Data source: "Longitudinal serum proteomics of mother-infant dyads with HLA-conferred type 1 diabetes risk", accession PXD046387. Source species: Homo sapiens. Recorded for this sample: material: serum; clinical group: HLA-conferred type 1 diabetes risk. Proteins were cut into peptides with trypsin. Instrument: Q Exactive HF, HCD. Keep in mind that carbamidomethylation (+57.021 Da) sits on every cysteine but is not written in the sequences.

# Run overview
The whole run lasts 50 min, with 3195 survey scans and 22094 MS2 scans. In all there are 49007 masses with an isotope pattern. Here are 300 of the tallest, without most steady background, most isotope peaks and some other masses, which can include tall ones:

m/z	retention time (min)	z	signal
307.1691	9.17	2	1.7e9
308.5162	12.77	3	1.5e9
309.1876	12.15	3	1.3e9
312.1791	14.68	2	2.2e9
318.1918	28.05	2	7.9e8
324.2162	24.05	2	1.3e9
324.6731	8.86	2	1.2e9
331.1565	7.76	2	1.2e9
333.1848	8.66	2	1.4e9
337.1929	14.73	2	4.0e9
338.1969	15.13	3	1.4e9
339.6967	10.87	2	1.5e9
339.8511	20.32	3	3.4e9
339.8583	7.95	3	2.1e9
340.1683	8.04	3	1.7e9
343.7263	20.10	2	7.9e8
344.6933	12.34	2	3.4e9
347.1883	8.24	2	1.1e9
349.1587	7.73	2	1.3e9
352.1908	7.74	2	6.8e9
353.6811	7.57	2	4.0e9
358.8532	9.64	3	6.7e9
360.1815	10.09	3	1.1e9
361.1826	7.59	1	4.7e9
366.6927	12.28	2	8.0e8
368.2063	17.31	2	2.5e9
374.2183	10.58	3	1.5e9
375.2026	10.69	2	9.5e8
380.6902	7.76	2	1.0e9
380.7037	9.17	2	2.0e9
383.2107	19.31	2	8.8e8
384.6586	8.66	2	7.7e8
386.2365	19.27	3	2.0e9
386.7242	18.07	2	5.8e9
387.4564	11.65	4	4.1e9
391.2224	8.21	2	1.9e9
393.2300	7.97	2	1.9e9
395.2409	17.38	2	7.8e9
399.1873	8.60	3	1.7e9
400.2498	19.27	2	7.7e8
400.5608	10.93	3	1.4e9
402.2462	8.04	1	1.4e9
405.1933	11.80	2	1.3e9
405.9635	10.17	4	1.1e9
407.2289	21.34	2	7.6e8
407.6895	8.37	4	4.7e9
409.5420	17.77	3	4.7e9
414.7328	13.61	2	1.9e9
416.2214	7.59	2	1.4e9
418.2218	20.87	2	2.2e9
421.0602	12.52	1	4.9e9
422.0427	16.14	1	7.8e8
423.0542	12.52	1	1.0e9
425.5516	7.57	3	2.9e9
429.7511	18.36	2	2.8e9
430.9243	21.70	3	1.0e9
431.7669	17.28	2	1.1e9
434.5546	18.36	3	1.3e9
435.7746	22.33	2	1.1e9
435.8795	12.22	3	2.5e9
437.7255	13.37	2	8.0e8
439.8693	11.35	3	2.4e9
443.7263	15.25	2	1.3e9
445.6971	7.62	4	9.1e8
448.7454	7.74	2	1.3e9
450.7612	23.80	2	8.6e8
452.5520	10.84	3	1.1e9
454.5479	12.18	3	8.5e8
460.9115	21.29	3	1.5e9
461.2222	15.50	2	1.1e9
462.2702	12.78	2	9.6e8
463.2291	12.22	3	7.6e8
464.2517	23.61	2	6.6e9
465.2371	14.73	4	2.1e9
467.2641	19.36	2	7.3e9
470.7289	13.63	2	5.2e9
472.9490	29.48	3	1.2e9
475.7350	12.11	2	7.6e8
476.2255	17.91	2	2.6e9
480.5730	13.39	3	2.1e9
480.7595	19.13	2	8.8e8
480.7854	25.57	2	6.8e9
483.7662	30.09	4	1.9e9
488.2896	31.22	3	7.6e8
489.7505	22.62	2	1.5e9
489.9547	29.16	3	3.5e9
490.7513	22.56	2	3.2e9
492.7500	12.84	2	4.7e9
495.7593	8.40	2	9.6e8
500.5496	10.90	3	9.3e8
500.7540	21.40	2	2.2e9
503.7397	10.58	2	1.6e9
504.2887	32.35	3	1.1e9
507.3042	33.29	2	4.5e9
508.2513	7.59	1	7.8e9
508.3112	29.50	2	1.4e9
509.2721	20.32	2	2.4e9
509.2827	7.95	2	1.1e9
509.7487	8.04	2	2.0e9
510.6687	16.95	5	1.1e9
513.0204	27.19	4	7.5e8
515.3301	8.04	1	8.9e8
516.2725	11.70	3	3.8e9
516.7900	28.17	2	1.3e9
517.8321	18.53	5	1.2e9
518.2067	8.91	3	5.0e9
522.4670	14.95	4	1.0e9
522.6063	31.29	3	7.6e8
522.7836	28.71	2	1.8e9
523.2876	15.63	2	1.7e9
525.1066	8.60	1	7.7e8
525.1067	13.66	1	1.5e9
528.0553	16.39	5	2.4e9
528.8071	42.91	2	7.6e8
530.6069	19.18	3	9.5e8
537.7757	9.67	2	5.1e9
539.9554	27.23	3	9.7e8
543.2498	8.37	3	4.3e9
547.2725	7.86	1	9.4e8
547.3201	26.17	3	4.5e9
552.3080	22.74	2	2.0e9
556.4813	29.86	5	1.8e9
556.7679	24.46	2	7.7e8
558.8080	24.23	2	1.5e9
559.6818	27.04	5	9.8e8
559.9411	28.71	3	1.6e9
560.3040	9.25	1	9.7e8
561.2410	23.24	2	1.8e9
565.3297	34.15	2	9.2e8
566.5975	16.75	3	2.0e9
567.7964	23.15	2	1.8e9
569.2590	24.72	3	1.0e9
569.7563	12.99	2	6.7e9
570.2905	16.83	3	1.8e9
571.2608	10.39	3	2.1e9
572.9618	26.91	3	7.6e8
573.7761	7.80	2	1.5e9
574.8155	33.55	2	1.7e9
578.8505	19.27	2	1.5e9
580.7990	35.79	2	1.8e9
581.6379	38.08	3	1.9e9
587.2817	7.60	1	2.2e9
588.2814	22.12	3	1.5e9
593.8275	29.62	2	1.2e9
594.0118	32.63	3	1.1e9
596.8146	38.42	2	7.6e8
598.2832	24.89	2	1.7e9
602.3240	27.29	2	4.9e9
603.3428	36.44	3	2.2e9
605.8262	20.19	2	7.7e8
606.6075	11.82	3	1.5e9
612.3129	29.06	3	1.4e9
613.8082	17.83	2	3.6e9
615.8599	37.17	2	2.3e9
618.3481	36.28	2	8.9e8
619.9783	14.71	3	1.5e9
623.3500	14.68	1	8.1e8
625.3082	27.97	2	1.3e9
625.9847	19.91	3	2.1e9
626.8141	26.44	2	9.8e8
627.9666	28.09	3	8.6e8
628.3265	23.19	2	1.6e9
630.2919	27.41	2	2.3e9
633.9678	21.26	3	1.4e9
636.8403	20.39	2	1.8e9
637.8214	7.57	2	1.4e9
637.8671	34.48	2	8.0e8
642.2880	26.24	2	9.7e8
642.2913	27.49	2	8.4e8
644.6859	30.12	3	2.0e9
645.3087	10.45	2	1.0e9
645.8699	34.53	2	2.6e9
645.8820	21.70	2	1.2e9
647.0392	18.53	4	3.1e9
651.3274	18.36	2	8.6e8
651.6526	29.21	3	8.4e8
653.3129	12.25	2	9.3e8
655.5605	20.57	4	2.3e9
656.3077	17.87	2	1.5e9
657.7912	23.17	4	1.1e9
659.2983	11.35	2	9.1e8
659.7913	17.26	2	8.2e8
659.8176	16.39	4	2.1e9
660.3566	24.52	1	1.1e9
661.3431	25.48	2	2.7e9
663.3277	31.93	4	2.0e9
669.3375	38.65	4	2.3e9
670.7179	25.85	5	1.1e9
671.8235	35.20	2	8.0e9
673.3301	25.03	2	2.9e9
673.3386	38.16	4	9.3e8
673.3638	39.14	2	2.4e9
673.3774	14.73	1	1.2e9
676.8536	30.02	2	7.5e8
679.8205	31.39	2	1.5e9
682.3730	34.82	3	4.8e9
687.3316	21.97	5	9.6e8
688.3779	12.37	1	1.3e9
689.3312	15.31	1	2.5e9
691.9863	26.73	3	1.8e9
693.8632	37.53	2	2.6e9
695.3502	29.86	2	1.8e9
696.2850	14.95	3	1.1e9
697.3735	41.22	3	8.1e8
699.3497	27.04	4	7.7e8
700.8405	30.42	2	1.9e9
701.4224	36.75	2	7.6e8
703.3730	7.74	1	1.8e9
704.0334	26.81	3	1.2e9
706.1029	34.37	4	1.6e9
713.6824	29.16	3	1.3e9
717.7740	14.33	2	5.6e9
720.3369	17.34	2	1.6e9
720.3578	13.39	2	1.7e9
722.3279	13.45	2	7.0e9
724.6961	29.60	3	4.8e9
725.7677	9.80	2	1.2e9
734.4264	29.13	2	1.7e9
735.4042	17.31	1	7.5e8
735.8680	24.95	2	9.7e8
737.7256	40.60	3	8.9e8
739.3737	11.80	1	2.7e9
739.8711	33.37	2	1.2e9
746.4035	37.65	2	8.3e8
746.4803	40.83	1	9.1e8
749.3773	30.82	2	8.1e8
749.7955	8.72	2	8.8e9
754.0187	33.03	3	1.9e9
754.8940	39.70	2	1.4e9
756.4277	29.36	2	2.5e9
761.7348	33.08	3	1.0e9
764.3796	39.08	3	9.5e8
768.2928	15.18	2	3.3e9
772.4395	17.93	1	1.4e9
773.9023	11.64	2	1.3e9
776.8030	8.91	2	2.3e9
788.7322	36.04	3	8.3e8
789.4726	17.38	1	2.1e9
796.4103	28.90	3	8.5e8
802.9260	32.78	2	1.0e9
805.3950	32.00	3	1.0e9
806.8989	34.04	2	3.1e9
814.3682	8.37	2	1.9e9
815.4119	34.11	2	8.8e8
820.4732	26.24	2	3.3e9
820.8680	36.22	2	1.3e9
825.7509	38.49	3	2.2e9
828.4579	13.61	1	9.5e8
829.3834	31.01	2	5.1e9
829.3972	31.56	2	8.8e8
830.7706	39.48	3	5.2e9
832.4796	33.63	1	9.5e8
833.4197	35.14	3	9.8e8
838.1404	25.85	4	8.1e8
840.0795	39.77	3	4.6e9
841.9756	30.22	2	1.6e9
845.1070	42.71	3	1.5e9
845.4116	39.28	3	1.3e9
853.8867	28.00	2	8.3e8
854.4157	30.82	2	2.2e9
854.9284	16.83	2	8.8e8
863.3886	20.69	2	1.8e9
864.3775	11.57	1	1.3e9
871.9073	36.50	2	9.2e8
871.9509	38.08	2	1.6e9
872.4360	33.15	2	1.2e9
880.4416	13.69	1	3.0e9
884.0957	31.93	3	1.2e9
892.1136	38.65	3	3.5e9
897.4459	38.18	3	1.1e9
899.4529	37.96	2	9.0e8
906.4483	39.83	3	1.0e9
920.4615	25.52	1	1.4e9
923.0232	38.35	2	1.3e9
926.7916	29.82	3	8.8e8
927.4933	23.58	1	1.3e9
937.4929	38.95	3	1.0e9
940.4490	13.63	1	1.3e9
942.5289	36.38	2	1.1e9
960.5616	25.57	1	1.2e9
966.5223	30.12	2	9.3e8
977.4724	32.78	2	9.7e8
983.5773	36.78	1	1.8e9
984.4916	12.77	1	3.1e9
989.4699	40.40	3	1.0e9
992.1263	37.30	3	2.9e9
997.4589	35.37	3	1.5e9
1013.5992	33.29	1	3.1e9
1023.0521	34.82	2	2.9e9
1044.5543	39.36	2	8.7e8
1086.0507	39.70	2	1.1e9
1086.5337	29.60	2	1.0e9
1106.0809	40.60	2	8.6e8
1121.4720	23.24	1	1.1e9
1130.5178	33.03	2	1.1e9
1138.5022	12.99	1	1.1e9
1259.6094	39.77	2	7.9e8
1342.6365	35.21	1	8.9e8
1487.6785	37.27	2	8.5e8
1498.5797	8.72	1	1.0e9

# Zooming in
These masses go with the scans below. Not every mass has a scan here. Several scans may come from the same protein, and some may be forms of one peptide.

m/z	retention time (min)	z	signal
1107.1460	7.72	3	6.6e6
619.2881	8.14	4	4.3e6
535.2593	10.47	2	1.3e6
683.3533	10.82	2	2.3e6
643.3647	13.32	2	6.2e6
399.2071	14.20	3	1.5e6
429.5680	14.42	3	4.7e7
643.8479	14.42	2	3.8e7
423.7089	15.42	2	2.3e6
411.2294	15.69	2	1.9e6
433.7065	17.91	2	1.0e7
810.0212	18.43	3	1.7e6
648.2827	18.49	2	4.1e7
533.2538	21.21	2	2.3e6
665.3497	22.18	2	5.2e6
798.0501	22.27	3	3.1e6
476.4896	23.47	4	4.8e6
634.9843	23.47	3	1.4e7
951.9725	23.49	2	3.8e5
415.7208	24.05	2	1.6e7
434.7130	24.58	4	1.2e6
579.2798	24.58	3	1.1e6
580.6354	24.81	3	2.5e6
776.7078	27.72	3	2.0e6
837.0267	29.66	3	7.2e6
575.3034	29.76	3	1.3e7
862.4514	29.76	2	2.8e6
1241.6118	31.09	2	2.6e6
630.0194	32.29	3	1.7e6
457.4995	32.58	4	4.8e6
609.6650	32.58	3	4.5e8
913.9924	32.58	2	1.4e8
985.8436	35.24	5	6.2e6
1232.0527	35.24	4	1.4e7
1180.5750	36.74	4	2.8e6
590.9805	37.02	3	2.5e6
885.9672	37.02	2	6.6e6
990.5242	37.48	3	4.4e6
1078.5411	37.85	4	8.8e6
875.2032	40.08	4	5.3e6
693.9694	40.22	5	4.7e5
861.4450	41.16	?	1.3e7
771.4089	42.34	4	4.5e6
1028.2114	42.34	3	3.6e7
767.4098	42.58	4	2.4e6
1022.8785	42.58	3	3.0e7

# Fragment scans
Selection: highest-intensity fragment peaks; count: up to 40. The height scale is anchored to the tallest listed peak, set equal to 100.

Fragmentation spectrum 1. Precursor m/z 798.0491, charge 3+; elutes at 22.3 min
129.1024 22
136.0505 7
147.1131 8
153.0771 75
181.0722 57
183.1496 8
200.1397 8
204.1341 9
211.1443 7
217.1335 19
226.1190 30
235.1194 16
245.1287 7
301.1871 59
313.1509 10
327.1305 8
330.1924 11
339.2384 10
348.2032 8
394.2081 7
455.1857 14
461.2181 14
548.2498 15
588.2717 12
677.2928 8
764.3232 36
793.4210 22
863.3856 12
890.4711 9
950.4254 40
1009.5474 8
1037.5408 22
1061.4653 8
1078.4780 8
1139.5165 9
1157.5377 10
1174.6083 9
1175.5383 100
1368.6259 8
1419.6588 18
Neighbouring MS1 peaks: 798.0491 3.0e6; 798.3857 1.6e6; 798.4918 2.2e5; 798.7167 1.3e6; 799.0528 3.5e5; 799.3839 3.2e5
Potential peptides:
1. HPLK(carb)PDNQPFPQSVSESCPGK [low]
Assignments: [(129.1024, "y_1-H2O"), (147.1131, "y_1"), (183.1496, "internal-PL-CO"), (204.1341, "y_2"), (211.1443, "internal-PL"), (217.1335, "internal-PF-CO"), (226.1190, "internal-QP"), (235.1194, "b_2"), (245.1287, "internal-PF"), (301.1871, "y_3"), (313.1509, "internal-PQS"), (327.1305, "internal-PDN"), (330.1924, "b_3-H2O"), (348.2032, "b_3"), (455.1857, "internal-PDNQ"), (461.2181, "y_4"), (548.2498, "y_5"), (588.2717, "y_11^2"), (677.2928, "y_6"), (764.3232, "y_7"), (863.3856, "y_8"), (950.4254, "y_9"), (1061.4653, "y_10-NH3"), (1078.4780, "y_10"), (1175.5383, "y_11"), (1419.6588, "y_13")]

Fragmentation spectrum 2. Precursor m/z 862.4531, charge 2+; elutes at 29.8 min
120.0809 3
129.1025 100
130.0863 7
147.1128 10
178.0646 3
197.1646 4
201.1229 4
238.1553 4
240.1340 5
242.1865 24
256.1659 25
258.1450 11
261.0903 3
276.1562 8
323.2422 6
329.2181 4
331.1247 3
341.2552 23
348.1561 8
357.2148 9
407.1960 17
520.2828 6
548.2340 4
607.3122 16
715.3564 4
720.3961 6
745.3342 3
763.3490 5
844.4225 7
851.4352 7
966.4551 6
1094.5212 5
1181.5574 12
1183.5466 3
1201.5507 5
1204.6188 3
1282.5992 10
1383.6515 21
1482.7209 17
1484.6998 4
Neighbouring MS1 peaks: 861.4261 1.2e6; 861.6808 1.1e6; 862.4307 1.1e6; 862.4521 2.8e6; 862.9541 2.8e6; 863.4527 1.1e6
Potential peptides:
1. IKVTTSQDMLSIMEK [very high]
Assignments: [(129.1025, "y_1-H2O"), (130.0863, "y_1-NH3"), (147.1128, "y_1"), (201.1229, "internal-VT"), (242.1865, "b_2"), (258.1450, "y_2-H2O"), (261.0903, "internal-ME"), (276.1562, "y_2"), (323.2422, "b_3-H2O"), (329.2181, "internal-KVT"), (331.1247, "internal-SQD"), (341.2552, "b_3"), (407.1960, "y_3"), (520.2828, "y_4"), (607.3122, "y_5"), (720.3961, "y_6"), (851.4352, "y_7"), (966.4551, "y_8"), (1094.5212, "y_9"), (1181.5574, "y_10"), (1204.6188, "b_11"), (1282.5992, "y_11"), (1383.6515, "y_12"), (1482.7209, "y_13")]

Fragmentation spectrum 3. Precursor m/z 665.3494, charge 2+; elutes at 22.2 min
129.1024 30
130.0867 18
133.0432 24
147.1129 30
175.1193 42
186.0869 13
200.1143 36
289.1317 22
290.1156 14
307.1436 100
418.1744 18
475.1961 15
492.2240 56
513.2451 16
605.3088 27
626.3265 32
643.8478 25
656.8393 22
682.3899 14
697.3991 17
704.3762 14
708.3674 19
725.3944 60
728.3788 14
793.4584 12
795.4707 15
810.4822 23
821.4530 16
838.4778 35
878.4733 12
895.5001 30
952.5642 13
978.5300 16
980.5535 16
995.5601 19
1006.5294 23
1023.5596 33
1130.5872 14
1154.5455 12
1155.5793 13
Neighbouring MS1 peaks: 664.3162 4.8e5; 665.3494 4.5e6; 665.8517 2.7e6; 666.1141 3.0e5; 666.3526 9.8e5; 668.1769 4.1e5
Potential peptides:
1. (carb)-RPSEIVIGQCK [high]
Assignments: [(129.1024, "y_1-H2O"), (130.0867, "y_1-NH3"), (133.0432, "C(cam) immonium"), (147.1129, "y_1"), (186.0869, "internal-GQ"), (200.1143, "b_1"), (289.1317, "y_2-H2O"), (290.1156, "y_2-NH3"), (307.1436, "y_2"), (418.1744, "y_3-NH3"), (475.1961, "y_4-NH3"), (492.2240, "y_4"), (513.2451, "b_4"), (605.3088, "y_5"), (626.3265, "b_5"), (656.8393, "precursor-NH3^2"), (697.3991, "a_6"), (704.3762, "y_6"), (708.3674, "b_6-NH3"), (725.3944, "b_6"), (810.4822, "a_7"), (821.4530, "b_7-NH3"), (838.4778, "b_7"), (878.4733, "b_8-NH3"), (895.5001, "b_8"), (995.5601, "a_9"), (1006.5294, "b_9-NH3"), (1023.5596, "b_9"), (1130.5872, "y_10")]

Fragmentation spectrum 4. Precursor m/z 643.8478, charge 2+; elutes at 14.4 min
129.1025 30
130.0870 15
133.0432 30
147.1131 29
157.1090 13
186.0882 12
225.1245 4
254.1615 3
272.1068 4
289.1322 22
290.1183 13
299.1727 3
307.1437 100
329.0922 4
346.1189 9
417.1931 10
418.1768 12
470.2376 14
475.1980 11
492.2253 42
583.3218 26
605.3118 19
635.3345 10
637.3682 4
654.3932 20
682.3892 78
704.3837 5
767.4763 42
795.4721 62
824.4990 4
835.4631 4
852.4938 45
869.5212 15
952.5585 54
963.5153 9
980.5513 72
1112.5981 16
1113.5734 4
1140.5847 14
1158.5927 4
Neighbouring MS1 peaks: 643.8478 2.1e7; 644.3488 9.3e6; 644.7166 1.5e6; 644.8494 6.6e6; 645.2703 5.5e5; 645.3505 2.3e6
Against scan 3, the neutral mass is about 43.00 Da lighter. Shared peaks include scan 3's y_1, y_2, y_4, y_5 and y_6. Moved by the same mass: scan 3's b_4 to 470.2376, b_5 to 583.3218, b_6 to 682.3892, b_7 to 795.4721, b_8 to 852.4938.
Potential peptides:
1. RPSEIVIGQCK [very high]
Assignments: [(129.1025, "y_1-H2O"), (130.0870, "y_1-NH3"), (133.0432, "C(cam) immonium"), (147.1131, "y_1"), (186.0882, "internal-GQ"), (254.1615, "b_2"), (289.1322, "y_2-H2O"), (290.1183, "y_2-NH3"), (299.1727, "internal-IGQ"), (307.1437, "y_2"), (346.1189, "internal-GQC"), (417.1931, "y_3-H2O"), (418.1768, "y_3-NH3"), (470.2376, "b_4"), (475.1980, "y_4-NH3"), (492.2253, "y_4"), (583.3218, "b_5"), (605.3118, "y_5"), (635.3345, "precursor-NH3^2"), (654.3932, "a_6"), (682.3892, "b_6"), (704.3837, "y_6"), (767.4763, "a_7"), (795.4721, "b_7"), (824.4990, "a_8"), (835.4631, "b_8-NH3"), (852.4938, "b_8"), (952.5585, "a_9"), (980.5513, "b_9"), (1113.5734, "y_10-NH3"), (1140.5847, "b_10")]

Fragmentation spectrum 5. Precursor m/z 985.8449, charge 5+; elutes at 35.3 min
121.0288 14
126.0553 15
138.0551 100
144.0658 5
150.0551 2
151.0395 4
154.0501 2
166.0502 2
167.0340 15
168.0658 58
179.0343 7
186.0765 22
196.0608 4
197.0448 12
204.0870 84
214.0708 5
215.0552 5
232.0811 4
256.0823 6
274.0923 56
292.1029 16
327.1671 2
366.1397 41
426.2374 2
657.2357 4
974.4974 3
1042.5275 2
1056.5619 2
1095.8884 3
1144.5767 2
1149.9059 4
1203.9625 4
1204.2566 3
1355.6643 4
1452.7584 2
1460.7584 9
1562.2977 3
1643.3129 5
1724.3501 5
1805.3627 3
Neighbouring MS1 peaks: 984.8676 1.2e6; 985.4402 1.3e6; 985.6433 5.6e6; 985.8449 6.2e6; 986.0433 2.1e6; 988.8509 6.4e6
Potential peptides: none found

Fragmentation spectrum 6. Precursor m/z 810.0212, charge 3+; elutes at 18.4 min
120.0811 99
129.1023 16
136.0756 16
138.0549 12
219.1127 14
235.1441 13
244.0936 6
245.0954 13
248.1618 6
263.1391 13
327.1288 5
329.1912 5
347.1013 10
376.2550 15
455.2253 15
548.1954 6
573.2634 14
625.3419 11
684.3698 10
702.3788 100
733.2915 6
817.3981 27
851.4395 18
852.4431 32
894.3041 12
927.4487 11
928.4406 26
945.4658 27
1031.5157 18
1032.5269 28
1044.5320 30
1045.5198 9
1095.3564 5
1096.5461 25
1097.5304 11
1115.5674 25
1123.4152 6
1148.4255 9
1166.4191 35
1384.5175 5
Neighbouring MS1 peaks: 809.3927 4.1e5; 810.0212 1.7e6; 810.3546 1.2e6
Potential peptides:
1. (carb)-GMDSCKGDSGGAFAVQDPNDKTK [high]
Assignments: [(120.0811, "F immonium"), (129.1023, "y_1-H2O"), (219.1127, "internal-AF"), (244.0936, "internal-QD"), (248.1618, "y_2"), (327.1288, "internal-DPN"), (347.1013, "b_3"), (376.2550, "y_3"), (455.2253, "internal-PNDK"), (548.1954, "b_11^2"), (684.3698, "y_6-H2O"), (702.3788, "y_6"), (733.2915, "b_15-H2O^2"), (817.3981, "y_7"), (894.3041, "b_8"), (927.4487, "y_8-H2O"), (928.4406, "y_8-NH3"), (945.4658, "y_8"), (1044.5320, "y_9"), (1115.5674, "y_10"), (1166.4191, "b_12"), (1384.5175, "b_14")]

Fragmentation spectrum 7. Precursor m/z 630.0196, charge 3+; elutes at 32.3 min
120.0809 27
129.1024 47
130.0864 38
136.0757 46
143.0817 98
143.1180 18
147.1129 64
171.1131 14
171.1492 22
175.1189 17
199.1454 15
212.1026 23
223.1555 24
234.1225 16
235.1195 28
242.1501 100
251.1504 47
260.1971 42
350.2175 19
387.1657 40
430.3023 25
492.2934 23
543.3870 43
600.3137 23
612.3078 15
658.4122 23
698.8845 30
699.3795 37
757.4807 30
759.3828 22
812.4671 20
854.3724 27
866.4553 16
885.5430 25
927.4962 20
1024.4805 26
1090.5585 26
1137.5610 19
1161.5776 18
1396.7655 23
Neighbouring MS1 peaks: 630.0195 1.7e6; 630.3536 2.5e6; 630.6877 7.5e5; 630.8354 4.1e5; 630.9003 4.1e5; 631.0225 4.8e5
Potential peptides:
1. (carb)-VVLHPNYHQVDIGLIK [high]
Assignments: [(129.1024, "y_1-H2O"), (130.0864, "y_1-NH3"), (136.0757, "Y immonium"), (143.0817, "b_1"), (143.1180, "internal-IG-CO"), (147.1129, "y_1"), (171.1131, "internal-IG"), (212.1026, "internal-PN"), (223.1555, "internal-LH-CO"), (235.1195, "internal-HP"), (242.1501, "b_2"), (251.1504, "internal-LH"), (260.1971, "y_2"), (350.2175, "internal-VLH"), (430.3023, "y_4"), (492.2934, "b_4"), (543.3870, "y_5"), (658.4122, "y_6"), (698.8845, "y_12^2"), (757.4807, "y_7"), (866.4553, "b_7"), (885.5430, "y_8"), (1396.7655, "y_12")]

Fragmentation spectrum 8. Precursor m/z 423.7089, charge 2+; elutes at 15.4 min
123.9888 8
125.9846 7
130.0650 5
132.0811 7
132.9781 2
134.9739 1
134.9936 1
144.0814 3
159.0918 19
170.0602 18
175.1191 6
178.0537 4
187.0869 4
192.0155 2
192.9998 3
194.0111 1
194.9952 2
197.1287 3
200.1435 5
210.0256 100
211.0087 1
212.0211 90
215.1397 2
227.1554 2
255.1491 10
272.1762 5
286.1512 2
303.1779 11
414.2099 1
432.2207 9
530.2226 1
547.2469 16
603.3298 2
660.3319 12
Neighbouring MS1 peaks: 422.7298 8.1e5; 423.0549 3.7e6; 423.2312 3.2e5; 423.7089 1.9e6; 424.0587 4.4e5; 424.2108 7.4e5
Potential peptides:
1. WVEADAR [low]
Assignments: [(159.0918, "W immonium"), (175.1191, "y_1"), (286.1512, "b_2"), (414.2099, "y_4-H2O"), (432.2207, "y_4"), (660.3319, "y_6")]

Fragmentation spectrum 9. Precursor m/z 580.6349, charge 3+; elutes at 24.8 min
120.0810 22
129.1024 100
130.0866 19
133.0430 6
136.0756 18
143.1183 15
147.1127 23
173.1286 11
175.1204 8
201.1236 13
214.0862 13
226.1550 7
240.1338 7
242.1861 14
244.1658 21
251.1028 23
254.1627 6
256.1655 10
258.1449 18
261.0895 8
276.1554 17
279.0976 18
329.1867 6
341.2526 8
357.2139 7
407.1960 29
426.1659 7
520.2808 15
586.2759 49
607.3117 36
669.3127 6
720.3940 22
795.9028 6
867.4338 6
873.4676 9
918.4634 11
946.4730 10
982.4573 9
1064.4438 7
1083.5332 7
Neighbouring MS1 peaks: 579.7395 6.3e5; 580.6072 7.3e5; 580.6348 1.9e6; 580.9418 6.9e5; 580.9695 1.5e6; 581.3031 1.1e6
Compared with scan 2, this peptide measures about 15.99 Da heavier. The peaks in common include that scan's b_2, b_3, y_1, y_2, y_3, y_4, y_5 and y_6. Shifted by that mass: that scan's y_7 to 867.4338, y_8 to 982.4573.
Potential peptides:
1. IKVTTSQDM(ox)LSIMEK [very high]
Assignments: [(129.1024, "y_1-H2O"), (130.0866, "y_1-NH3"), (147.1127, "y_1"), (242.1861, "b_2"), (258.1449, "y_2-H2O"), (276.1554, "y_2"), (341.2526, "b_3"), (407.1960, "y_3"), (520.2808, "y_4"), (607.3117, "y_5"), (720.3940, "y_6"), (867.4338, "y_7"), (873.4676, "b_8"), (918.4634, "y_8-CH4SO"), (982.4573, "y_8")]

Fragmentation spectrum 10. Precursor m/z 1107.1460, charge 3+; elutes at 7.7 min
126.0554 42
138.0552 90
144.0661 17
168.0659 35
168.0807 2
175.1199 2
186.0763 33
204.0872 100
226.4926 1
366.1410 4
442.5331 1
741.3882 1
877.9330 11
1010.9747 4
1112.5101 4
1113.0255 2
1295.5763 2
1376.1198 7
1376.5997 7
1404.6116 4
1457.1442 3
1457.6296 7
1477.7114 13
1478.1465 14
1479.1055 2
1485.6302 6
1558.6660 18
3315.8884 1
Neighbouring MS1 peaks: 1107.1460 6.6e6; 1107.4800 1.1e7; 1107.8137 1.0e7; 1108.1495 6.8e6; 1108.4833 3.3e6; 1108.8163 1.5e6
Potential peptides: unassigned

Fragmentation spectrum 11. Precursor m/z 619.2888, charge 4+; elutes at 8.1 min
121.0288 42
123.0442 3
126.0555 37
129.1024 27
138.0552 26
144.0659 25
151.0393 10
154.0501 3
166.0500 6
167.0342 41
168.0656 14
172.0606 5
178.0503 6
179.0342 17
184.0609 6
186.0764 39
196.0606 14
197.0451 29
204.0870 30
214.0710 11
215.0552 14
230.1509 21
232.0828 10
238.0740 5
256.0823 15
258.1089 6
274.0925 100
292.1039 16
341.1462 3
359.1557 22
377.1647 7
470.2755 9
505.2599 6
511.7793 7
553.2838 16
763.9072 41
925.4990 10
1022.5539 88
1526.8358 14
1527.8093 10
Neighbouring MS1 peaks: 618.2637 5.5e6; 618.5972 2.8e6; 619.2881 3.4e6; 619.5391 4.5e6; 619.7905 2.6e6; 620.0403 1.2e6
Potential peptides: unknown

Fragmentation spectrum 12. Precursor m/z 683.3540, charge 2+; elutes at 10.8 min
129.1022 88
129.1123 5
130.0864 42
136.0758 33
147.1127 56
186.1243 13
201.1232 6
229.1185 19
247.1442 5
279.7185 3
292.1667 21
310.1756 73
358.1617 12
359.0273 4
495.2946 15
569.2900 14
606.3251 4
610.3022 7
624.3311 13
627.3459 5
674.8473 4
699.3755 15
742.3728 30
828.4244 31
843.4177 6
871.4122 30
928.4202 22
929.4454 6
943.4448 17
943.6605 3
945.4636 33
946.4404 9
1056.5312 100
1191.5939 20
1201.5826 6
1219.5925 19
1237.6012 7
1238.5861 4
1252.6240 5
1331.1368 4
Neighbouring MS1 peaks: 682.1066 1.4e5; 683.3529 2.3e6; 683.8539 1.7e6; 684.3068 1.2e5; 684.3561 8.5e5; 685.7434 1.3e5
Potential peptides:
1. KAQDVVSNVN(deam)YK [very low]
2. KAQDVVSN(deam)VNYK [very low]
3. KAQ(deam)DVVSNVNYK [very low]
Positional isomers that this scan does not fully resolve.
Assignments (best match): [(129.1022, "y_1-H2O"), (130.0864, "y_1-NH3"), (136.0758, "Y immonium"), (147.1127, "y_1"), (292.1667, "y_2-H2O"), (310.1756, "y_2"), (610.3022, "b_11^2"), (624.3311, "b_6-NH3"), (1056.5312, "b_10"), (1191.5939, "a_11"), (1201.5826, "b_11-H2O"), (1219.5925, "b_11"), (1237.6012, "y_11")]

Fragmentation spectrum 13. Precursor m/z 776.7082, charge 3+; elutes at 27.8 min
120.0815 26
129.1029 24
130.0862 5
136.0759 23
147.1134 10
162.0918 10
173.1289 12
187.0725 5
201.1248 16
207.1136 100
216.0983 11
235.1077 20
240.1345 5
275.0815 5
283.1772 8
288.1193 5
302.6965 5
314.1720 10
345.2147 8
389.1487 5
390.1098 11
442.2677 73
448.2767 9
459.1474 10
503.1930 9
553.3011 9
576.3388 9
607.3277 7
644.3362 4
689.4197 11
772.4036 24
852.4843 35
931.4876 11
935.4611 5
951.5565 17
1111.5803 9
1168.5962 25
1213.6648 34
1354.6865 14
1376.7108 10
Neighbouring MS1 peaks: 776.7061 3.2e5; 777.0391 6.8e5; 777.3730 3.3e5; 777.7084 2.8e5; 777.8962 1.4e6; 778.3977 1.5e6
Potential peptides: unassigned

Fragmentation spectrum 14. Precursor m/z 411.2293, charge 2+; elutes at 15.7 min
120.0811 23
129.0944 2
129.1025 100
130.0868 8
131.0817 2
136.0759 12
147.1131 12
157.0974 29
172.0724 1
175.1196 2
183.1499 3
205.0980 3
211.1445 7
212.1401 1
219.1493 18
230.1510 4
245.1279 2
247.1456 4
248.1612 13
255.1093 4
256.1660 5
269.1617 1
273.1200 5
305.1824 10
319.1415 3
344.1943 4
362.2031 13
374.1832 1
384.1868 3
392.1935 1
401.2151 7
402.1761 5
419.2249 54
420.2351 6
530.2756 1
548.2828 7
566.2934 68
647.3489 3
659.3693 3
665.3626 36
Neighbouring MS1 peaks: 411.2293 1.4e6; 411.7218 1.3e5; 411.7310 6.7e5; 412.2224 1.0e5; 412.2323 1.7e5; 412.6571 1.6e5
Potential peptides:
1. VGVYLDR [high]
Assignments: [(129.1025, "a_2"), (136.0759, "Y immonium"), (157.0974, "b_2"), (175.1196, "y_1"), (256.1660, "b_3"), (273.1200, "y_2-NH3"), (401.2151, "b_4-H2O"), (419.2249, "b_4"), (548.2828, "y_4-H2O"), (566.2934, "y_4"), (665.3626, "y_5")]

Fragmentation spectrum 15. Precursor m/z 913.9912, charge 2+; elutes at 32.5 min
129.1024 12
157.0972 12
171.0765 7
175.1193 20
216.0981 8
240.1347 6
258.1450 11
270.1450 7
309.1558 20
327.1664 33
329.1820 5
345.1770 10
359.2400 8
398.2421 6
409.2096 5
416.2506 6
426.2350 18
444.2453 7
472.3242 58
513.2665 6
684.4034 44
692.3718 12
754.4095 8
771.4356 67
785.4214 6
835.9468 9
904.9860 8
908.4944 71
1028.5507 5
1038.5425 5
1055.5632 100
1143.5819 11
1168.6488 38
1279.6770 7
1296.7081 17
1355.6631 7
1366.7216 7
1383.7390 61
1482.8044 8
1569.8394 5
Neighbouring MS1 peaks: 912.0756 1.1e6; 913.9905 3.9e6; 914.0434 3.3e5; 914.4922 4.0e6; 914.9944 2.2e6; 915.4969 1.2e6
Potential peptides:
1. GVTSVSQIFHSPDLAIR [very high]
Assignments: [(129.1024, "a_2"), (157.0972, "b_2"), (175.1193, "y_1"), (216.0981, "internal-SQ"), (240.1347, "b_3-H2O"), (258.1450, "b_3"), (327.1664, "b_4-H2O"), (329.1820, "internal-SQI"), (345.1770, "b_4"), (359.2400, "y_3"), (416.2506, "a_5"), (426.2350, "b_5-H2O"), (444.2453, "b_5"), (472.3242, "y_4"), (513.2665, "b_6-H2O"), (684.4034, "y_6"), (692.3718, "y_12^2"), (754.4095, "b_8-H2O"), (771.4356, "y_7"), (785.4214, "y_14^2"), (835.9468, "y_15^2"), (904.9860, "precursor-H2O^2"), (908.4944, "y_8"), (1038.5425, "b_10-H2O"), (1055.5632, "y_9"), (1143.5819, "b_11"), (1168.6488, "y_10"), (1279.6770, "y_11-NH3"), (1296.7081, "y_11"), (1355.6631, "b_13"), (1366.7216, "y_12-NH3"), (1383.7390, "y_12"), (1482.8044, "y_13"), (1569.8394, "y_14")]

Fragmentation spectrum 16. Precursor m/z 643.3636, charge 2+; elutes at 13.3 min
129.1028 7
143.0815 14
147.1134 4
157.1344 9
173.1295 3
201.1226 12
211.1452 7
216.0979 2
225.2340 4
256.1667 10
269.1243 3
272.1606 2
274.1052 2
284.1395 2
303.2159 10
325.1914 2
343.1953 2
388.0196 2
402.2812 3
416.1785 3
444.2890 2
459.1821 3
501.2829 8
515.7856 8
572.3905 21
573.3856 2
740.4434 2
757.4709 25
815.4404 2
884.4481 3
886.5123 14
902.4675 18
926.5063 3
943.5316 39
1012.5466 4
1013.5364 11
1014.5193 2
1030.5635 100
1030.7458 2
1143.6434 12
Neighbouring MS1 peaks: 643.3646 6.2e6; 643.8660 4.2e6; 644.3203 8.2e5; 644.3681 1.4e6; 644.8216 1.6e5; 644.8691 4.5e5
Potential peptides:
1. (carb)-VLNTEANVVRK [moderate]
Assignments: [(129.1028, "y_1-H2O"), (143.0815, "b_1"), (147.1134, "y_1"), (216.0979, "internal-NT"), (256.1667, "b_2"), (303.2159, "y_2"), (402.2812, "y_3"), (416.1785, "internal-NTEA"), (515.7856, "y_9^2"), (884.4481, "b_8"), (1012.5466, "y_9-H2O"), (1013.5364, "y_9-NH3"), (1030.5635, "y_9"), (1143.6434, "y_10")]

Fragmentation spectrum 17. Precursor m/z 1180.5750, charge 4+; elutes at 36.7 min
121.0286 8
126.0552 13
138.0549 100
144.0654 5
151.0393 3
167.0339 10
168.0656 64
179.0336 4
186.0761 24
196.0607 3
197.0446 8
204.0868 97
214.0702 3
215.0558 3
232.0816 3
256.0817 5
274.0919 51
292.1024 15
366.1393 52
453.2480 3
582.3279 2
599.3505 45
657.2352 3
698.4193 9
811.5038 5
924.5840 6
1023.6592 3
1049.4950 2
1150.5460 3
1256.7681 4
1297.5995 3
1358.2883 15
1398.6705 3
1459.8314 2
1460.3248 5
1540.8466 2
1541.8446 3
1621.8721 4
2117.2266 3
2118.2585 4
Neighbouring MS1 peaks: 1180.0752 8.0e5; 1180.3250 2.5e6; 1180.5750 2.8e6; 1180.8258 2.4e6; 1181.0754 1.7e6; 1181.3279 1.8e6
Potential peptides:
1. AKVGQLQLSHN(HexNAc4Hex5NeuAc2)LSLVILVPQNLK selected as M+2 [high]
Assignments: [(138.0549, "oxonium HexNAc fragment"), (144.0654, "oxonium HexNAc fragment"), (168.0656, "oxonium HexNAc-2H2O"), (186.0761, "oxonium HexNAc-H2O"), (204.0868, "oxonium HexNAc"), (274.0919, "oxonium NeuAc-H2O"), (292.1024, "oxonium NeuAc"), (366.1393, "oxonium HexHexNAc"), (453.2480, "internal-PQNL"), (582.3279, "y_5-NH3"), (599.3505, "y_5"), (657.2352, "oxonium HexHexNAcNeuAc"), (698.4193, "y_6"), (811.5038, "y_7"), (924.5840, "y_8"), (1023.6592, "y_9"), (1358.2883, "Y1^2"), (1459.8314, "Y2^2"), (1460.3248, "Y2^2 iso1"), (1540.8466, "Y3^2"), (1621.8721, "Y4^2")]

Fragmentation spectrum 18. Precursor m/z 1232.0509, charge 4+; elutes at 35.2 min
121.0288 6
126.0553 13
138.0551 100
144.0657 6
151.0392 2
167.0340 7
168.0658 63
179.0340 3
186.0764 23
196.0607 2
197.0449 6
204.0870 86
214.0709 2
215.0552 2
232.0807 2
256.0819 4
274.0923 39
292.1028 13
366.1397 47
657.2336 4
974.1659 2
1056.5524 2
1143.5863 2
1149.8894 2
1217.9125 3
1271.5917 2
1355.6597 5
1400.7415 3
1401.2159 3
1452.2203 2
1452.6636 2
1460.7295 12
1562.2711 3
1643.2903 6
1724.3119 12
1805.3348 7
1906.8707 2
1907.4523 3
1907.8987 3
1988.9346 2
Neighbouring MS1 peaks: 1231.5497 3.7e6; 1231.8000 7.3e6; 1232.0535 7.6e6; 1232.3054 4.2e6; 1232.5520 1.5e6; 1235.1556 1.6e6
Potential peptides: none found

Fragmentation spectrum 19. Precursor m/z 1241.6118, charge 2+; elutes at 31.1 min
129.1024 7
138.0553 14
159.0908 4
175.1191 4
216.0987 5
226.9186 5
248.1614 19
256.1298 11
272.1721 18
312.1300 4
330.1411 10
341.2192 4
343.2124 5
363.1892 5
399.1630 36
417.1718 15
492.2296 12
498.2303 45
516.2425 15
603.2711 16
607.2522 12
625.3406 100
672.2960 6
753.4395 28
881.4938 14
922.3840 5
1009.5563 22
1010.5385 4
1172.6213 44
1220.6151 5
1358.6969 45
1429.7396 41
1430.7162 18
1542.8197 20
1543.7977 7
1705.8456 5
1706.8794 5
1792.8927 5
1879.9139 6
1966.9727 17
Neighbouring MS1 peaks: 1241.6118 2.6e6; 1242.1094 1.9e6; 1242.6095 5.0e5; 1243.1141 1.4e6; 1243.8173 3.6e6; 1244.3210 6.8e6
Potential peptides:
1. (carb)-ASQSVSSSYLAWYQQKPGQAPR [high]
Assignments: [(159.0908, "W immonium"), (175.1191, "y_1"), (216.0987, "internal-SQ"), (272.1721, "y_2"), (312.1300, "b_3-H2O"), (330.1411, "b_3"), (343.2124, "y_3"), (399.1630, "b_4-H2O"), (417.1718, "b_4"), (498.2303, "b_5-H2O"), (516.2425, "b_5"), (603.2711, "b_6"), (625.3406, "y_6"), (672.2960, "b_7-H2O"), (753.4395, "y_7"), (881.4938, "y_8"), (922.3840, "b_9-H2O"), (1009.5563, "y_9"), (1172.6213, "y_10"), (1358.6969, "y_11"), (1429.7396, "y_12"), (1542.8197, "y_13"), (1792.8927, "y_15"), (1966.9727, "y_17")]

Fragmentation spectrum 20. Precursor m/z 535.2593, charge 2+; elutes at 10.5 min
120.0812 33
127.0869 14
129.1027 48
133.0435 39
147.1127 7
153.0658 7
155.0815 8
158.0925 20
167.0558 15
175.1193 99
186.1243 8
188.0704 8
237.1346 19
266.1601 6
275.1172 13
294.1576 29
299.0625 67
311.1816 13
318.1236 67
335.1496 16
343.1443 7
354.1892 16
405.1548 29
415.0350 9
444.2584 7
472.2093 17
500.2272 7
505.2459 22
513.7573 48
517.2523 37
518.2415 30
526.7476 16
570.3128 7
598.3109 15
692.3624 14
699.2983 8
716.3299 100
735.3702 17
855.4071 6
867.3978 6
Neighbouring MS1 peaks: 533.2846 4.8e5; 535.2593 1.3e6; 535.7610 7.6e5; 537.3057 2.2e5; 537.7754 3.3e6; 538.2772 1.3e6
Potential peptides:
1. (carb)-GPRPFHCR [high]
Assignments: [(120.0812, "F immonium"), (133.0435, "C(cam) immonium"), (158.0925, "y_1-NH3"), (175.1193, "y_1"), (318.1236, "y_2-NH3"), (335.1496, "y_2"), (354.1892, "b_3"), (472.2093, "y_3"), (526.7476, "precursor-NH3^2"), (570.3128, "a_5"), (598.3109, "b_5"), (699.2983, "y_5-NH3"), (716.3299, "y_5"), (735.3702, "b_6"), (855.4071, "y_6-NH3")]

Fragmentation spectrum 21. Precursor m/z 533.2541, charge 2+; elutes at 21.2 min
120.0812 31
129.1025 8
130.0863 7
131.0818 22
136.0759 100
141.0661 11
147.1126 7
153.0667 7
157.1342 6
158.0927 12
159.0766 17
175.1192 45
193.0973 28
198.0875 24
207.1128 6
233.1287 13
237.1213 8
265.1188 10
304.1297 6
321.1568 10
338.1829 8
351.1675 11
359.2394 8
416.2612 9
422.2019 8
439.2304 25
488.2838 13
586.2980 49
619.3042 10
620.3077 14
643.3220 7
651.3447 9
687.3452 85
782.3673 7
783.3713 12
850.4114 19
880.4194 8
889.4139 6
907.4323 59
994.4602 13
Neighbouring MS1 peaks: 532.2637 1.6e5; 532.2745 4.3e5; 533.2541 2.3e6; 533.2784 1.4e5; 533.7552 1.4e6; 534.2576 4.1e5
Potential peptides:
1. ASGYTFTYR [very high]
Assignments: [(120.0812, "F immonium"), (131.0818, "a_2"), (136.0759, "Y immonium"), (141.0661, "b_2-H2O"), (158.0927, "y_1-NH3"), (159.0766, "b_2"), (175.1192, "y_1"), (198.0875, "b_3-H2O"), (237.1213, "internal-YT-CO"), (265.1188, "internal-YT"), (321.1568, "y_2-NH3"), (338.1829, "y_2"), (422.2019, "y_3-NH3"), (439.2304, "y_3"), (586.2980, "y_4"), (687.3452, "y_5"), (850.4114, "y_6"), (889.4139, "y_7-H2O"), (907.4323, "y_7"), (994.4602, "y_8")]

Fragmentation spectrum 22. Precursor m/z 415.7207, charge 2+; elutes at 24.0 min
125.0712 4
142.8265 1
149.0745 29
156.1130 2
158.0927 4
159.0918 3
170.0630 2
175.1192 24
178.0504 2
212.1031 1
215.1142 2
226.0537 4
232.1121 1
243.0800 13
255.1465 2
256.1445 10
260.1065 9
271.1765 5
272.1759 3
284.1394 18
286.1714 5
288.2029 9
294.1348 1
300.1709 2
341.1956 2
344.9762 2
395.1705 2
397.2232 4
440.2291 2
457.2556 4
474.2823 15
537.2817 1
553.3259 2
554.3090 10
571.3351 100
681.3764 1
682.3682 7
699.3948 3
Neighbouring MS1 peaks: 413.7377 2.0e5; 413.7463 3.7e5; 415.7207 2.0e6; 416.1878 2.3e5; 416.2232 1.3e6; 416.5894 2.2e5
Potential peptides:
1. MAGPLWR [moderate]
2. MAGPWLR [very low]
The peaks leave doubt about the order of one residue pair.
Assignments (best match): [(158.0927, "y_1-NH3"), (159.0918, "W immonium"), (175.1192, "y_1"), (232.1121, "a_3"), (260.1065, "b_3"), (272.1759, "internal-LW-CO"), (286.1714, "y_4^2"), (300.1709, "internal-LW"), (397.2232, "internal-PLW"), (457.2556, "y_3-NH3"), (474.2823, "y_3"), (553.3259, "y_4-H2O"), (554.3090, "y_4-NH3"), (571.3351, "y_4"), (682.3682, "y_6-NH3"), (699.3948, "y_6")]

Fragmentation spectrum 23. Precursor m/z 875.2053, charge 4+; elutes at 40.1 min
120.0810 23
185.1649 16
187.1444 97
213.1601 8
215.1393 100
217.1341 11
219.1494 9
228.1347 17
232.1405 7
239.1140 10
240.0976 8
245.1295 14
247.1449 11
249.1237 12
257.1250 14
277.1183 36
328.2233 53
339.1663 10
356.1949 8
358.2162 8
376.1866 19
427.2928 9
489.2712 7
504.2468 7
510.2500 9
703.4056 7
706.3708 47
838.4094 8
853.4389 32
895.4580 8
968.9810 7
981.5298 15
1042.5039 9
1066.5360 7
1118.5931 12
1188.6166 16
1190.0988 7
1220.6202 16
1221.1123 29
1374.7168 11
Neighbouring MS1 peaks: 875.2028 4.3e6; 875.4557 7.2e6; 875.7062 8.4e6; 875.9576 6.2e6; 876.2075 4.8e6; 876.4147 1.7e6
Potential peptides:
1. TLLVFEVQQP(ox)FLFVLW(diox)DQQHKFPVFMGR [low]
Assignments: [(120.0810, "F immonium"), (185.1649, "internal-LV-CO"), (187.1444, "a_2"), (213.1601, "internal-LV"), (215.1393, "b_2"), (217.1341, "internal-FP-CO"), (219.1494, "internal-VF-CO"), (228.1347, "internal-VQ"), (232.1405, "y_2"), (245.1295, "internal-FP"), (247.1449, "internal-VF"), (249.1237, "internal-FE-CO"), (257.1250, "internal-QQ"), (277.1183, "internal-FE"), (328.2233, "b_3"), (356.1949, "internal-VQQ"), (376.1866, "internal-VFE"), (427.2928, "b_4"), (489.2712, "internal-LVFE"), (504.2468, "internal-FEVQ"), (510.2500, "y_4"), (703.4056, "b_6"), (706.3708, "y_6"), (853.4389, "y_7"), (981.5298, "y_8"), (1118.5931, "y_9"), (1220.6202, "y_19^2"), (1221.1123, "y_19^2 iso1"), (1374.7168, "y_11")]

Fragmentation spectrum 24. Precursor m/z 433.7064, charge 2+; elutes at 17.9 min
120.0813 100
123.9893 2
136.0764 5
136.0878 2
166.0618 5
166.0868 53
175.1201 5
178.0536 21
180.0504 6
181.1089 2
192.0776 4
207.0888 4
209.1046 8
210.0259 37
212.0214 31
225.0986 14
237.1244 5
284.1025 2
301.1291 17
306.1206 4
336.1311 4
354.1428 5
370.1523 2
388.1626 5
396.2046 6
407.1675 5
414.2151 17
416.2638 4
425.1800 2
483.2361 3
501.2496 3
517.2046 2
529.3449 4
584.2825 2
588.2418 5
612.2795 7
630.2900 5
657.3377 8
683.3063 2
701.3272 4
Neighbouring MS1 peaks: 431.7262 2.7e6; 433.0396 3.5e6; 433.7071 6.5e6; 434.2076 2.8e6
Potential peptides: unassigned

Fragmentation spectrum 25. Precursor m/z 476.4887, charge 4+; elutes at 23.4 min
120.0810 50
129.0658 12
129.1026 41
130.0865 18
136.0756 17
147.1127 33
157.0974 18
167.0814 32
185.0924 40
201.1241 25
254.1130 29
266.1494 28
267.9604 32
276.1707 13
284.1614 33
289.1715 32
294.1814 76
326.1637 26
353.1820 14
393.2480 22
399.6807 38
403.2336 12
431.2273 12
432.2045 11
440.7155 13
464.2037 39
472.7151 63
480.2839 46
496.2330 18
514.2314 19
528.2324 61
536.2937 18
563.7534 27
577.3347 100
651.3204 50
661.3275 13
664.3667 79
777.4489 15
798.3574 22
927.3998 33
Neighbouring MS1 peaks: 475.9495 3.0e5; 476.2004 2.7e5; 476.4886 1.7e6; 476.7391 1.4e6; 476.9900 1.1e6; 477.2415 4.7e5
Potential peptides:
1. HRLEDM(ox)EQALSPSVFK [very high]
Assignments: [(120.0810, "F immonium"), (129.1026, "y_1-H2O"), (130.0865, "y_1-NH3"), (147.1127, "y_1"), (157.0974, "internal-SP-CO"), (167.0814, "internal-SP-H2O"), (185.0924, "internal-SP"), (201.1241, "internal-LS"), (266.1494, "internal-PSV-H2O"), (276.1707, "y_2-H2O"), (284.1614, "internal-PSV"), (289.1715, "y_5^2"), (294.1814, "y_2"), (326.1637, "b_5^2"), (393.2480, "y_3"), (399.6807, "b_6^2"), (431.2273, "internal-PSVF"), (464.2037, "b_7^2"), (480.2839, "y_4"), (528.2324, "b_8^2"), (536.2937, "b_4"), (563.7534, "b_9^2"), (577.3347, "y_5"), (651.3204, "b_5"), (664.3667, "y_6"), (777.4489, "y_7"), (798.3574, "b_6"), (927.3998, "b_7")]

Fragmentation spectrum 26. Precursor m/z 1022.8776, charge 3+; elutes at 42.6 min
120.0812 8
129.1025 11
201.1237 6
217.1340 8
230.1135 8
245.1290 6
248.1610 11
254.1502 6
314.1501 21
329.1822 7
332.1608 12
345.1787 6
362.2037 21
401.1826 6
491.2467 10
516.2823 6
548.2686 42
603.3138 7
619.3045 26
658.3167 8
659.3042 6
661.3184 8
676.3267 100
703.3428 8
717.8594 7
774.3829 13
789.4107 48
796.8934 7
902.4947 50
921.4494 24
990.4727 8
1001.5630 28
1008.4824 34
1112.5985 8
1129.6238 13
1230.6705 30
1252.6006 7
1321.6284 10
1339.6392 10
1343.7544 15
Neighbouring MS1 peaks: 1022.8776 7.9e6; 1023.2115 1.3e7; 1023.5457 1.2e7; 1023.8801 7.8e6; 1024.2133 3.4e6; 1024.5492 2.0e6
Potential peptides:
1. KVETNMAFSPFSIASLLTQVLLGAGENTK [very high]
Assignments: [(120.0812, "F immonium"), (129.1025, "y_1-H2O"), (201.1237, "internal-SI"), (217.1340, "internal-PF-CO"), (230.1135, "internal-TQ"), (245.1290, "internal-PF"), (248.1610, "y_2"), (314.1501, "internal-FSP-H2O"), (329.1822, "internal-TQV"), (332.1608, "internal-FSP"), (345.1787, "y_3-NH3"), (362.2037, "y_3"), (491.2467, "y_4"), (516.2823, "internal-PFSIA"), (548.2686, "y_5"), (603.3138, "internal-PFSIAS"), (619.3045, "y_6"), (658.3167, "y_7-H2O"), (659.3042, "y_7-NH3"), (661.3184, "b_12-H2O^2"), (676.3267, "y_7"), (703.3428, "b_6"), (717.8594, "b_13-H2O^2"), (774.3829, "b_7"), (789.4107, "y_8"), (796.8934, "b_15-H2O^2"), (902.4947, "y_9"), (921.4494, "b_8"), (990.4727, "b_9-H2O"), (1001.5630, "y_10"), (1008.4824, "b_9"), (1112.5985, "y_11-NH3"), (1129.6238, "y_11"), (1230.6705, "y_12"), (1252.6006, "b_11"), (1321.6284, "b_12-H2O"), (1339.6392, "b_12"), (1343.7544, "y_13")]

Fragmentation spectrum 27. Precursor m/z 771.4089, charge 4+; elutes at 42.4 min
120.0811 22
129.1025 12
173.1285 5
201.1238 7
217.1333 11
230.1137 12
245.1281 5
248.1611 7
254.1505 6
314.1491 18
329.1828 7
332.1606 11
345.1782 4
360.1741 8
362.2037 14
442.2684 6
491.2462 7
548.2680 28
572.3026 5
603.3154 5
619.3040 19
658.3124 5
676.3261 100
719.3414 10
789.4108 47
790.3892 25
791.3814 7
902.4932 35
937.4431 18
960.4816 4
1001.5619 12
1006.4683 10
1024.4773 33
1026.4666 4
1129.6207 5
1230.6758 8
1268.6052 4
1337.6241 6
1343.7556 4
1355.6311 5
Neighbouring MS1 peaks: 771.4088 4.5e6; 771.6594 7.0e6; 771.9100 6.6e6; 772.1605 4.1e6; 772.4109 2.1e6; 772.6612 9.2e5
Relative to scan 26, this peptide measures about 16.00 Da heavier. Recurring here: scan 26's y_6, y_7, y_8, y_9, y_10, y_11, y_12 and y_13. Moved by the same mass: that scan's b_6 to 719.3414, b_8 to 937.4431, b_9 to 1024.4773, b_11 to 1268.6052, b_12 to 1355.6311.
Potential peptides:
1. KVETNM(ox)AFSPFSIASLLTQVLLGAGENTK [very high]
Assignments: [(120.0811, "F immonium"), (129.1025, "y_1-H2O"), (173.1285, "internal-SI-CO"), (201.1238, "internal-SI"), (217.1333, "internal-PF-CO"), (230.1137, "internal-TQ"), (245.1281, "internal-PF"), (248.1611, "y_2"), (314.1491, "internal-FSP-H2O"), (329.1828, "internal-TQV"), (332.1606, "internal-FSP"), (345.1782, "y_3-NH3"), (360.1741, "b_6^2"), (362.2037, "y_3"), (442.2684, "internal-LTQV"), (491.2462, "y_4"), (548.2680, "y_5"), (572.3026, "b_5"), (603.3154, "internal-PFSIAS"), (619.3040, "y_6"), (658.3124, "y_7-H2O"), (676.3261, "y_7"), (719.3414, "b_6"), (789.4108, "y_8"), (902.4932, "y_9"), (937.4431, "b_8"), (960.4816, "b_9-CH4SO"), (1001.5619, "y_10"), (1006.4683, "b_9-H2O"), (1024.4773, "b_9"), (1129.6207, "y_11"), (1230.6758, "y_12"), (1268.6052, "b_11"), (1337.6241, "b_12-H2O"), (1343.7556, "y_13"), (1355.6311, "b_12")]

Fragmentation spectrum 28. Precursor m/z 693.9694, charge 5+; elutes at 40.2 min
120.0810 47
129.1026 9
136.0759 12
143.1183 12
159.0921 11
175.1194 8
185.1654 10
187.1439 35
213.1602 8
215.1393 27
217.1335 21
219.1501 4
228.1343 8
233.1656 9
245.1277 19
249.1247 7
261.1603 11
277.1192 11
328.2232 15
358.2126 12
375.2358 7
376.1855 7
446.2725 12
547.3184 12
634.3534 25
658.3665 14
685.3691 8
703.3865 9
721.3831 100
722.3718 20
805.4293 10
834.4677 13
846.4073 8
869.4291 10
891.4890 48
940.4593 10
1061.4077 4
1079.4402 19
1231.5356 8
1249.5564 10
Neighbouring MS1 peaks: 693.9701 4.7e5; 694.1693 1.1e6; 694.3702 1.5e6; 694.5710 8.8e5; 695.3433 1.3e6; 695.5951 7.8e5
Potential peptides:
1. TLLVFEVQQPFLFVLWDQQHKFPVFM(ox)GR [low]
Assignments: [(120.0810, "F immonium"), (159.0921, "W immonium"), (175.1194, "y_1"), (187.1439, "a_2"), (215.1393, "b_2"), (328.2232, "b_3"), (358.2126, "internal-PFL"), (376.1855, "internal-VFE"), (658.3665, "y_6-CH4SO"), (722.3718, "y_6"), (846.4073, "y_13^2"), (869.4291, "y_7")]

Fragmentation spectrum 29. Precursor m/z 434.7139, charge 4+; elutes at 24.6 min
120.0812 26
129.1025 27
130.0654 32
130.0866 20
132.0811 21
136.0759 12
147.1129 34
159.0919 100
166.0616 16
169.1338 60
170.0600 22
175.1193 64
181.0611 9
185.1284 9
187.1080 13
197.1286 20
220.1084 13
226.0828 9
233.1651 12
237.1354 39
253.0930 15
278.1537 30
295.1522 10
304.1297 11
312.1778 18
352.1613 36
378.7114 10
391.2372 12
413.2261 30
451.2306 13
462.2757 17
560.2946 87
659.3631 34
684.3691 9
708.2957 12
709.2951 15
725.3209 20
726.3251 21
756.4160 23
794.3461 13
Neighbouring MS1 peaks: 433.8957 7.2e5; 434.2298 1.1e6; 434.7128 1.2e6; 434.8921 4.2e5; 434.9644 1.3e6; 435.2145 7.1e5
Potential peptides:
1. VHDVNDNWPVFTHR [very high]
Assignments: [(120.0812, "F immonium"), (159.0919, "W immonium"), (169.1338, "internal-PV-CO"), (175.1193, "y_1"), (197.1286, "internal-PV"), (237.1354, "b_2"), (253.0930, "internal-HD"), (295.1522, "y_2-NH3"), (312.1778, "y_2"), (352.1613, "b_3"), (378.7114, "y_6^2"), (413.2261, "y_3"), (451.2306, "b_4"), (560.2946, "y_4"), (659.3631, "y_5"), (756.4160, "y_6"), (794.3461, "b_7")]

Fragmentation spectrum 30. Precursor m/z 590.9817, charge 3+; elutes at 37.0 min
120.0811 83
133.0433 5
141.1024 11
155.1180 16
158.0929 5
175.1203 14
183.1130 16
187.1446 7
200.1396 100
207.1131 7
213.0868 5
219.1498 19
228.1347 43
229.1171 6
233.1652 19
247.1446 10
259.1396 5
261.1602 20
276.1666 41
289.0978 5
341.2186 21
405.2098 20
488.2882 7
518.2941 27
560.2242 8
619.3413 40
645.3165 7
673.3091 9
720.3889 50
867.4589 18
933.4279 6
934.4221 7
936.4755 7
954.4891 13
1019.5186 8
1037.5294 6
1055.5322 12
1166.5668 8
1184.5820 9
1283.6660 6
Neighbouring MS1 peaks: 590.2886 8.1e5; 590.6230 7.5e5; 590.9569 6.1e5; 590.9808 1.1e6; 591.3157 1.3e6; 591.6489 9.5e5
Potential peptides:
1. NIIFVETSFTTLETR [very high]
Assignments: [(120.0811, "F immonium"), (158.0929, "y_1-NH3"), (175.1203, "y_1"), (200.1396, "a_2"), (219.1498, "internal-FV-CO"), (228.1347, "b_2"), (229.1171, "internal-VE"), (233.1652, "internal-IF-CO"), (247.1446, "internal-FV"), (259.1396, "y_2-NH3"), (261.1602, "internal-IF"), (276.1666, "y_2"), (341.2186, "b_3"), (405.2098, "y_3"), (488.2882, "b_4"), (518.2941, "y_4"), (619.3413, "y_5"), (720.3889, "y_6"), (867.4589, "y_7"), (936.4755, "y_8-H2O"), (954.4891, "y_8"), (1037.5294, "y_9-H2O"), (1055.5322, "y_9"), (1166.5668, "y_10-H2O"), (1184.5820, "y_10")]

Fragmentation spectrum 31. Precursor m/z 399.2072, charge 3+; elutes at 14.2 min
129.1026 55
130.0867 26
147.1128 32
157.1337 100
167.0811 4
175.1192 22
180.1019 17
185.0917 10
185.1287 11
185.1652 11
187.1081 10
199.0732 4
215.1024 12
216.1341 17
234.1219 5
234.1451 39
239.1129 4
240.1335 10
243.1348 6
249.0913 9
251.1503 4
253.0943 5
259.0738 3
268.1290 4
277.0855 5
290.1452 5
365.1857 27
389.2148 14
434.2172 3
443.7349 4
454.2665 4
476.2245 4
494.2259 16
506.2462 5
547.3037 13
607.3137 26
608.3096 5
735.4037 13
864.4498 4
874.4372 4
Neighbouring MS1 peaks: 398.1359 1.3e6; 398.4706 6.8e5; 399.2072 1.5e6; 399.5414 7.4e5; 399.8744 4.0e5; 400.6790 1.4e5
Potential peptides:
1. AIM(ox)EKLEMSK [very high]
Assignments: [(129.1026, "y_1-H2O"), (130.0867, "y_1-NH3"), (147.1128, "y_1"), (157.1337, "a_2"), (185.1287, "b_2"), (216.1341, "y_2-H2O"), (234.1451, "y_2"), (243.1348, "internal-LE"), (249.0913, "internal-M(ox)E-CO"), (259.0738, "internal-M(ox)E-H2O"), (277.0855, "internal-M(ox)E"), (365.1857, "y_3"), (494.2259, "y_4"), (506.2462, "y_8^2"), (607.3137, "y_5"), (735.4037, "y_6"), (864.4498, "y_7")]

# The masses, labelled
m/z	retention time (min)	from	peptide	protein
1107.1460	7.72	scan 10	not assigned	-
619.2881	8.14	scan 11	not assigned	-
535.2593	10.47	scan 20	(carb)-GPRPFHCR	HRG
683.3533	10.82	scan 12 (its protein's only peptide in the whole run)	KAQDVVSNVN(deam)YK (only a guess)	NEB, if the peptide is right (rests on one peptide)
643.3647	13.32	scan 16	(carb)-VLNTEANVVRK (uncertain)	QSOX1, if the peptide is right
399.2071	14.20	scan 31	AIM(ox)EKLEMSK	SERPING1
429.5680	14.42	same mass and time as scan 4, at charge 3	RPSEIVIGQCK	HRG
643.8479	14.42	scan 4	RPSEIVIGQCK	HRG
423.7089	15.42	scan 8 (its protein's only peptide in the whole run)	WVEADAR (uncertain)	WHAMM, if the peptide is right (rests on one peptide)
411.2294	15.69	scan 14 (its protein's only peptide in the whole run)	VGVYLDR	TRIM4 (rests on one peptide)
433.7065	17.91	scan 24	not assigned	-
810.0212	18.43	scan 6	(carb)-GMDSCKGDSGGAFAVQDPNDKTK	C1S
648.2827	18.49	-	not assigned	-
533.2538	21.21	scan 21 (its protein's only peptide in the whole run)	ASGYTFTYR	IGHV1-45 (rests on one peptide)
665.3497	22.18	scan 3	(carb)-RPSEIVIGQCK	HRG
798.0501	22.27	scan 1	HPLK(carb)PDNQPFPQSVSESCPGK (only a guess)	HRG, if the peptide is right
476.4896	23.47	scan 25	HRLEDM(ox)EQALSPSVFK	SERPING1
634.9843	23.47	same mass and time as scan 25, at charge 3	HRLEDM(ox)EQALSPSVFK	SERPING1
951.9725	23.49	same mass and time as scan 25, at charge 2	HRLEDM(ox)EQALSPSVFK	SERPING1
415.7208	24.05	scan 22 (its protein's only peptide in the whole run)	MAGPLWR (uncertain)	TMEM177, if the peptide is right (rests on one peptide)
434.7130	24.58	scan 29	VHDVNDNWPVFTHR	CDH5
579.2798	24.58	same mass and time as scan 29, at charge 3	VHDVNDNWPVFTHR	CDH5
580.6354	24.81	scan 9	IKVTTSQDM(ox)LSIMEK	SERPING1
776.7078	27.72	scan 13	not assigned	-
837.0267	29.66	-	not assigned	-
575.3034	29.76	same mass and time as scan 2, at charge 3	IKVTTSQDMLSIMEK	SERPING1
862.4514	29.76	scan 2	IKVTTSQDMLSIMEK	SERPING1
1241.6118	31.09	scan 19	(carb)-ASQSVSSSYLAWYQQKPGQAPR	IGKV3-20
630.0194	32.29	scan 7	(carb)-VVLHPNYHQVDIGLIK	HPR
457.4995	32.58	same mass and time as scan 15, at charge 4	GVTSVSQIFHSPDLAIR	SERPING1
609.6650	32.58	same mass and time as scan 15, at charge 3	GVTSVSQIFHSPDLAIR	SERPING1
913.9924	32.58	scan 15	GVTSVSQIFHSPDLAIR	SERPING1
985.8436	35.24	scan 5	not assigned	-
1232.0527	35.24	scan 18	not assigned	-
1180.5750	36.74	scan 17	AKVGQLQLSHN(HexNAc4Hex5NeuAc2)LSLVILVPQNLK selected as M+2	SERPING1
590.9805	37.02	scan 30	NIIFVETSFTTLETR	CPN2
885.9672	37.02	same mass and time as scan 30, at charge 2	NIIFVETSFTTLETR	CPN2
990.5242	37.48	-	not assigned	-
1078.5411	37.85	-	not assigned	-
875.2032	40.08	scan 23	TLLVFEVQQP(ox)FLFVLW(diox)DQQHKFPVFMGR (only a guess)	SERPING1, if the peptide is right
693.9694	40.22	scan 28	TLLVFEVQQPFLFVLWDQQHKFPVFM(ox)GR (uncertain)	SERPING1, if the peptide is right
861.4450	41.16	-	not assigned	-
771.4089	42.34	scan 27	KVETNM(ox)AFSPFSIASLLTQVLLGAGENTK	SERPING1
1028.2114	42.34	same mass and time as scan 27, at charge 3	KVETNM(ox)AFSPFSIASLLTQVLLGAGENTK	SERPING1
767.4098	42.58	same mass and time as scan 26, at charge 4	KVETNMAFSPFSIASLLTQVLLGAGENTK	SERPING1
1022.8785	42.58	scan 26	KVETNMAFSPFSIASLLTQVLLGAGENTK	SERPING1

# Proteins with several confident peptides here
- Scans 2, 9, 15, 17, 25, 26, 27 and 31: 6 peptides of Plasma protease C1 inhibitor (SERPING1, P05155). These scans cover residues 162-190, 217-233, 342-390 and 401-415 of its 500 residues. Scans 23 and 28 may belong here too.
- Scans 3, 4 and 20: 2 peptides of Histidine-rich glycoprotein (HRG, P04196). These scans cover residues 96-106 and 446-453 of its 525 residues. Scan 1 may belong here too.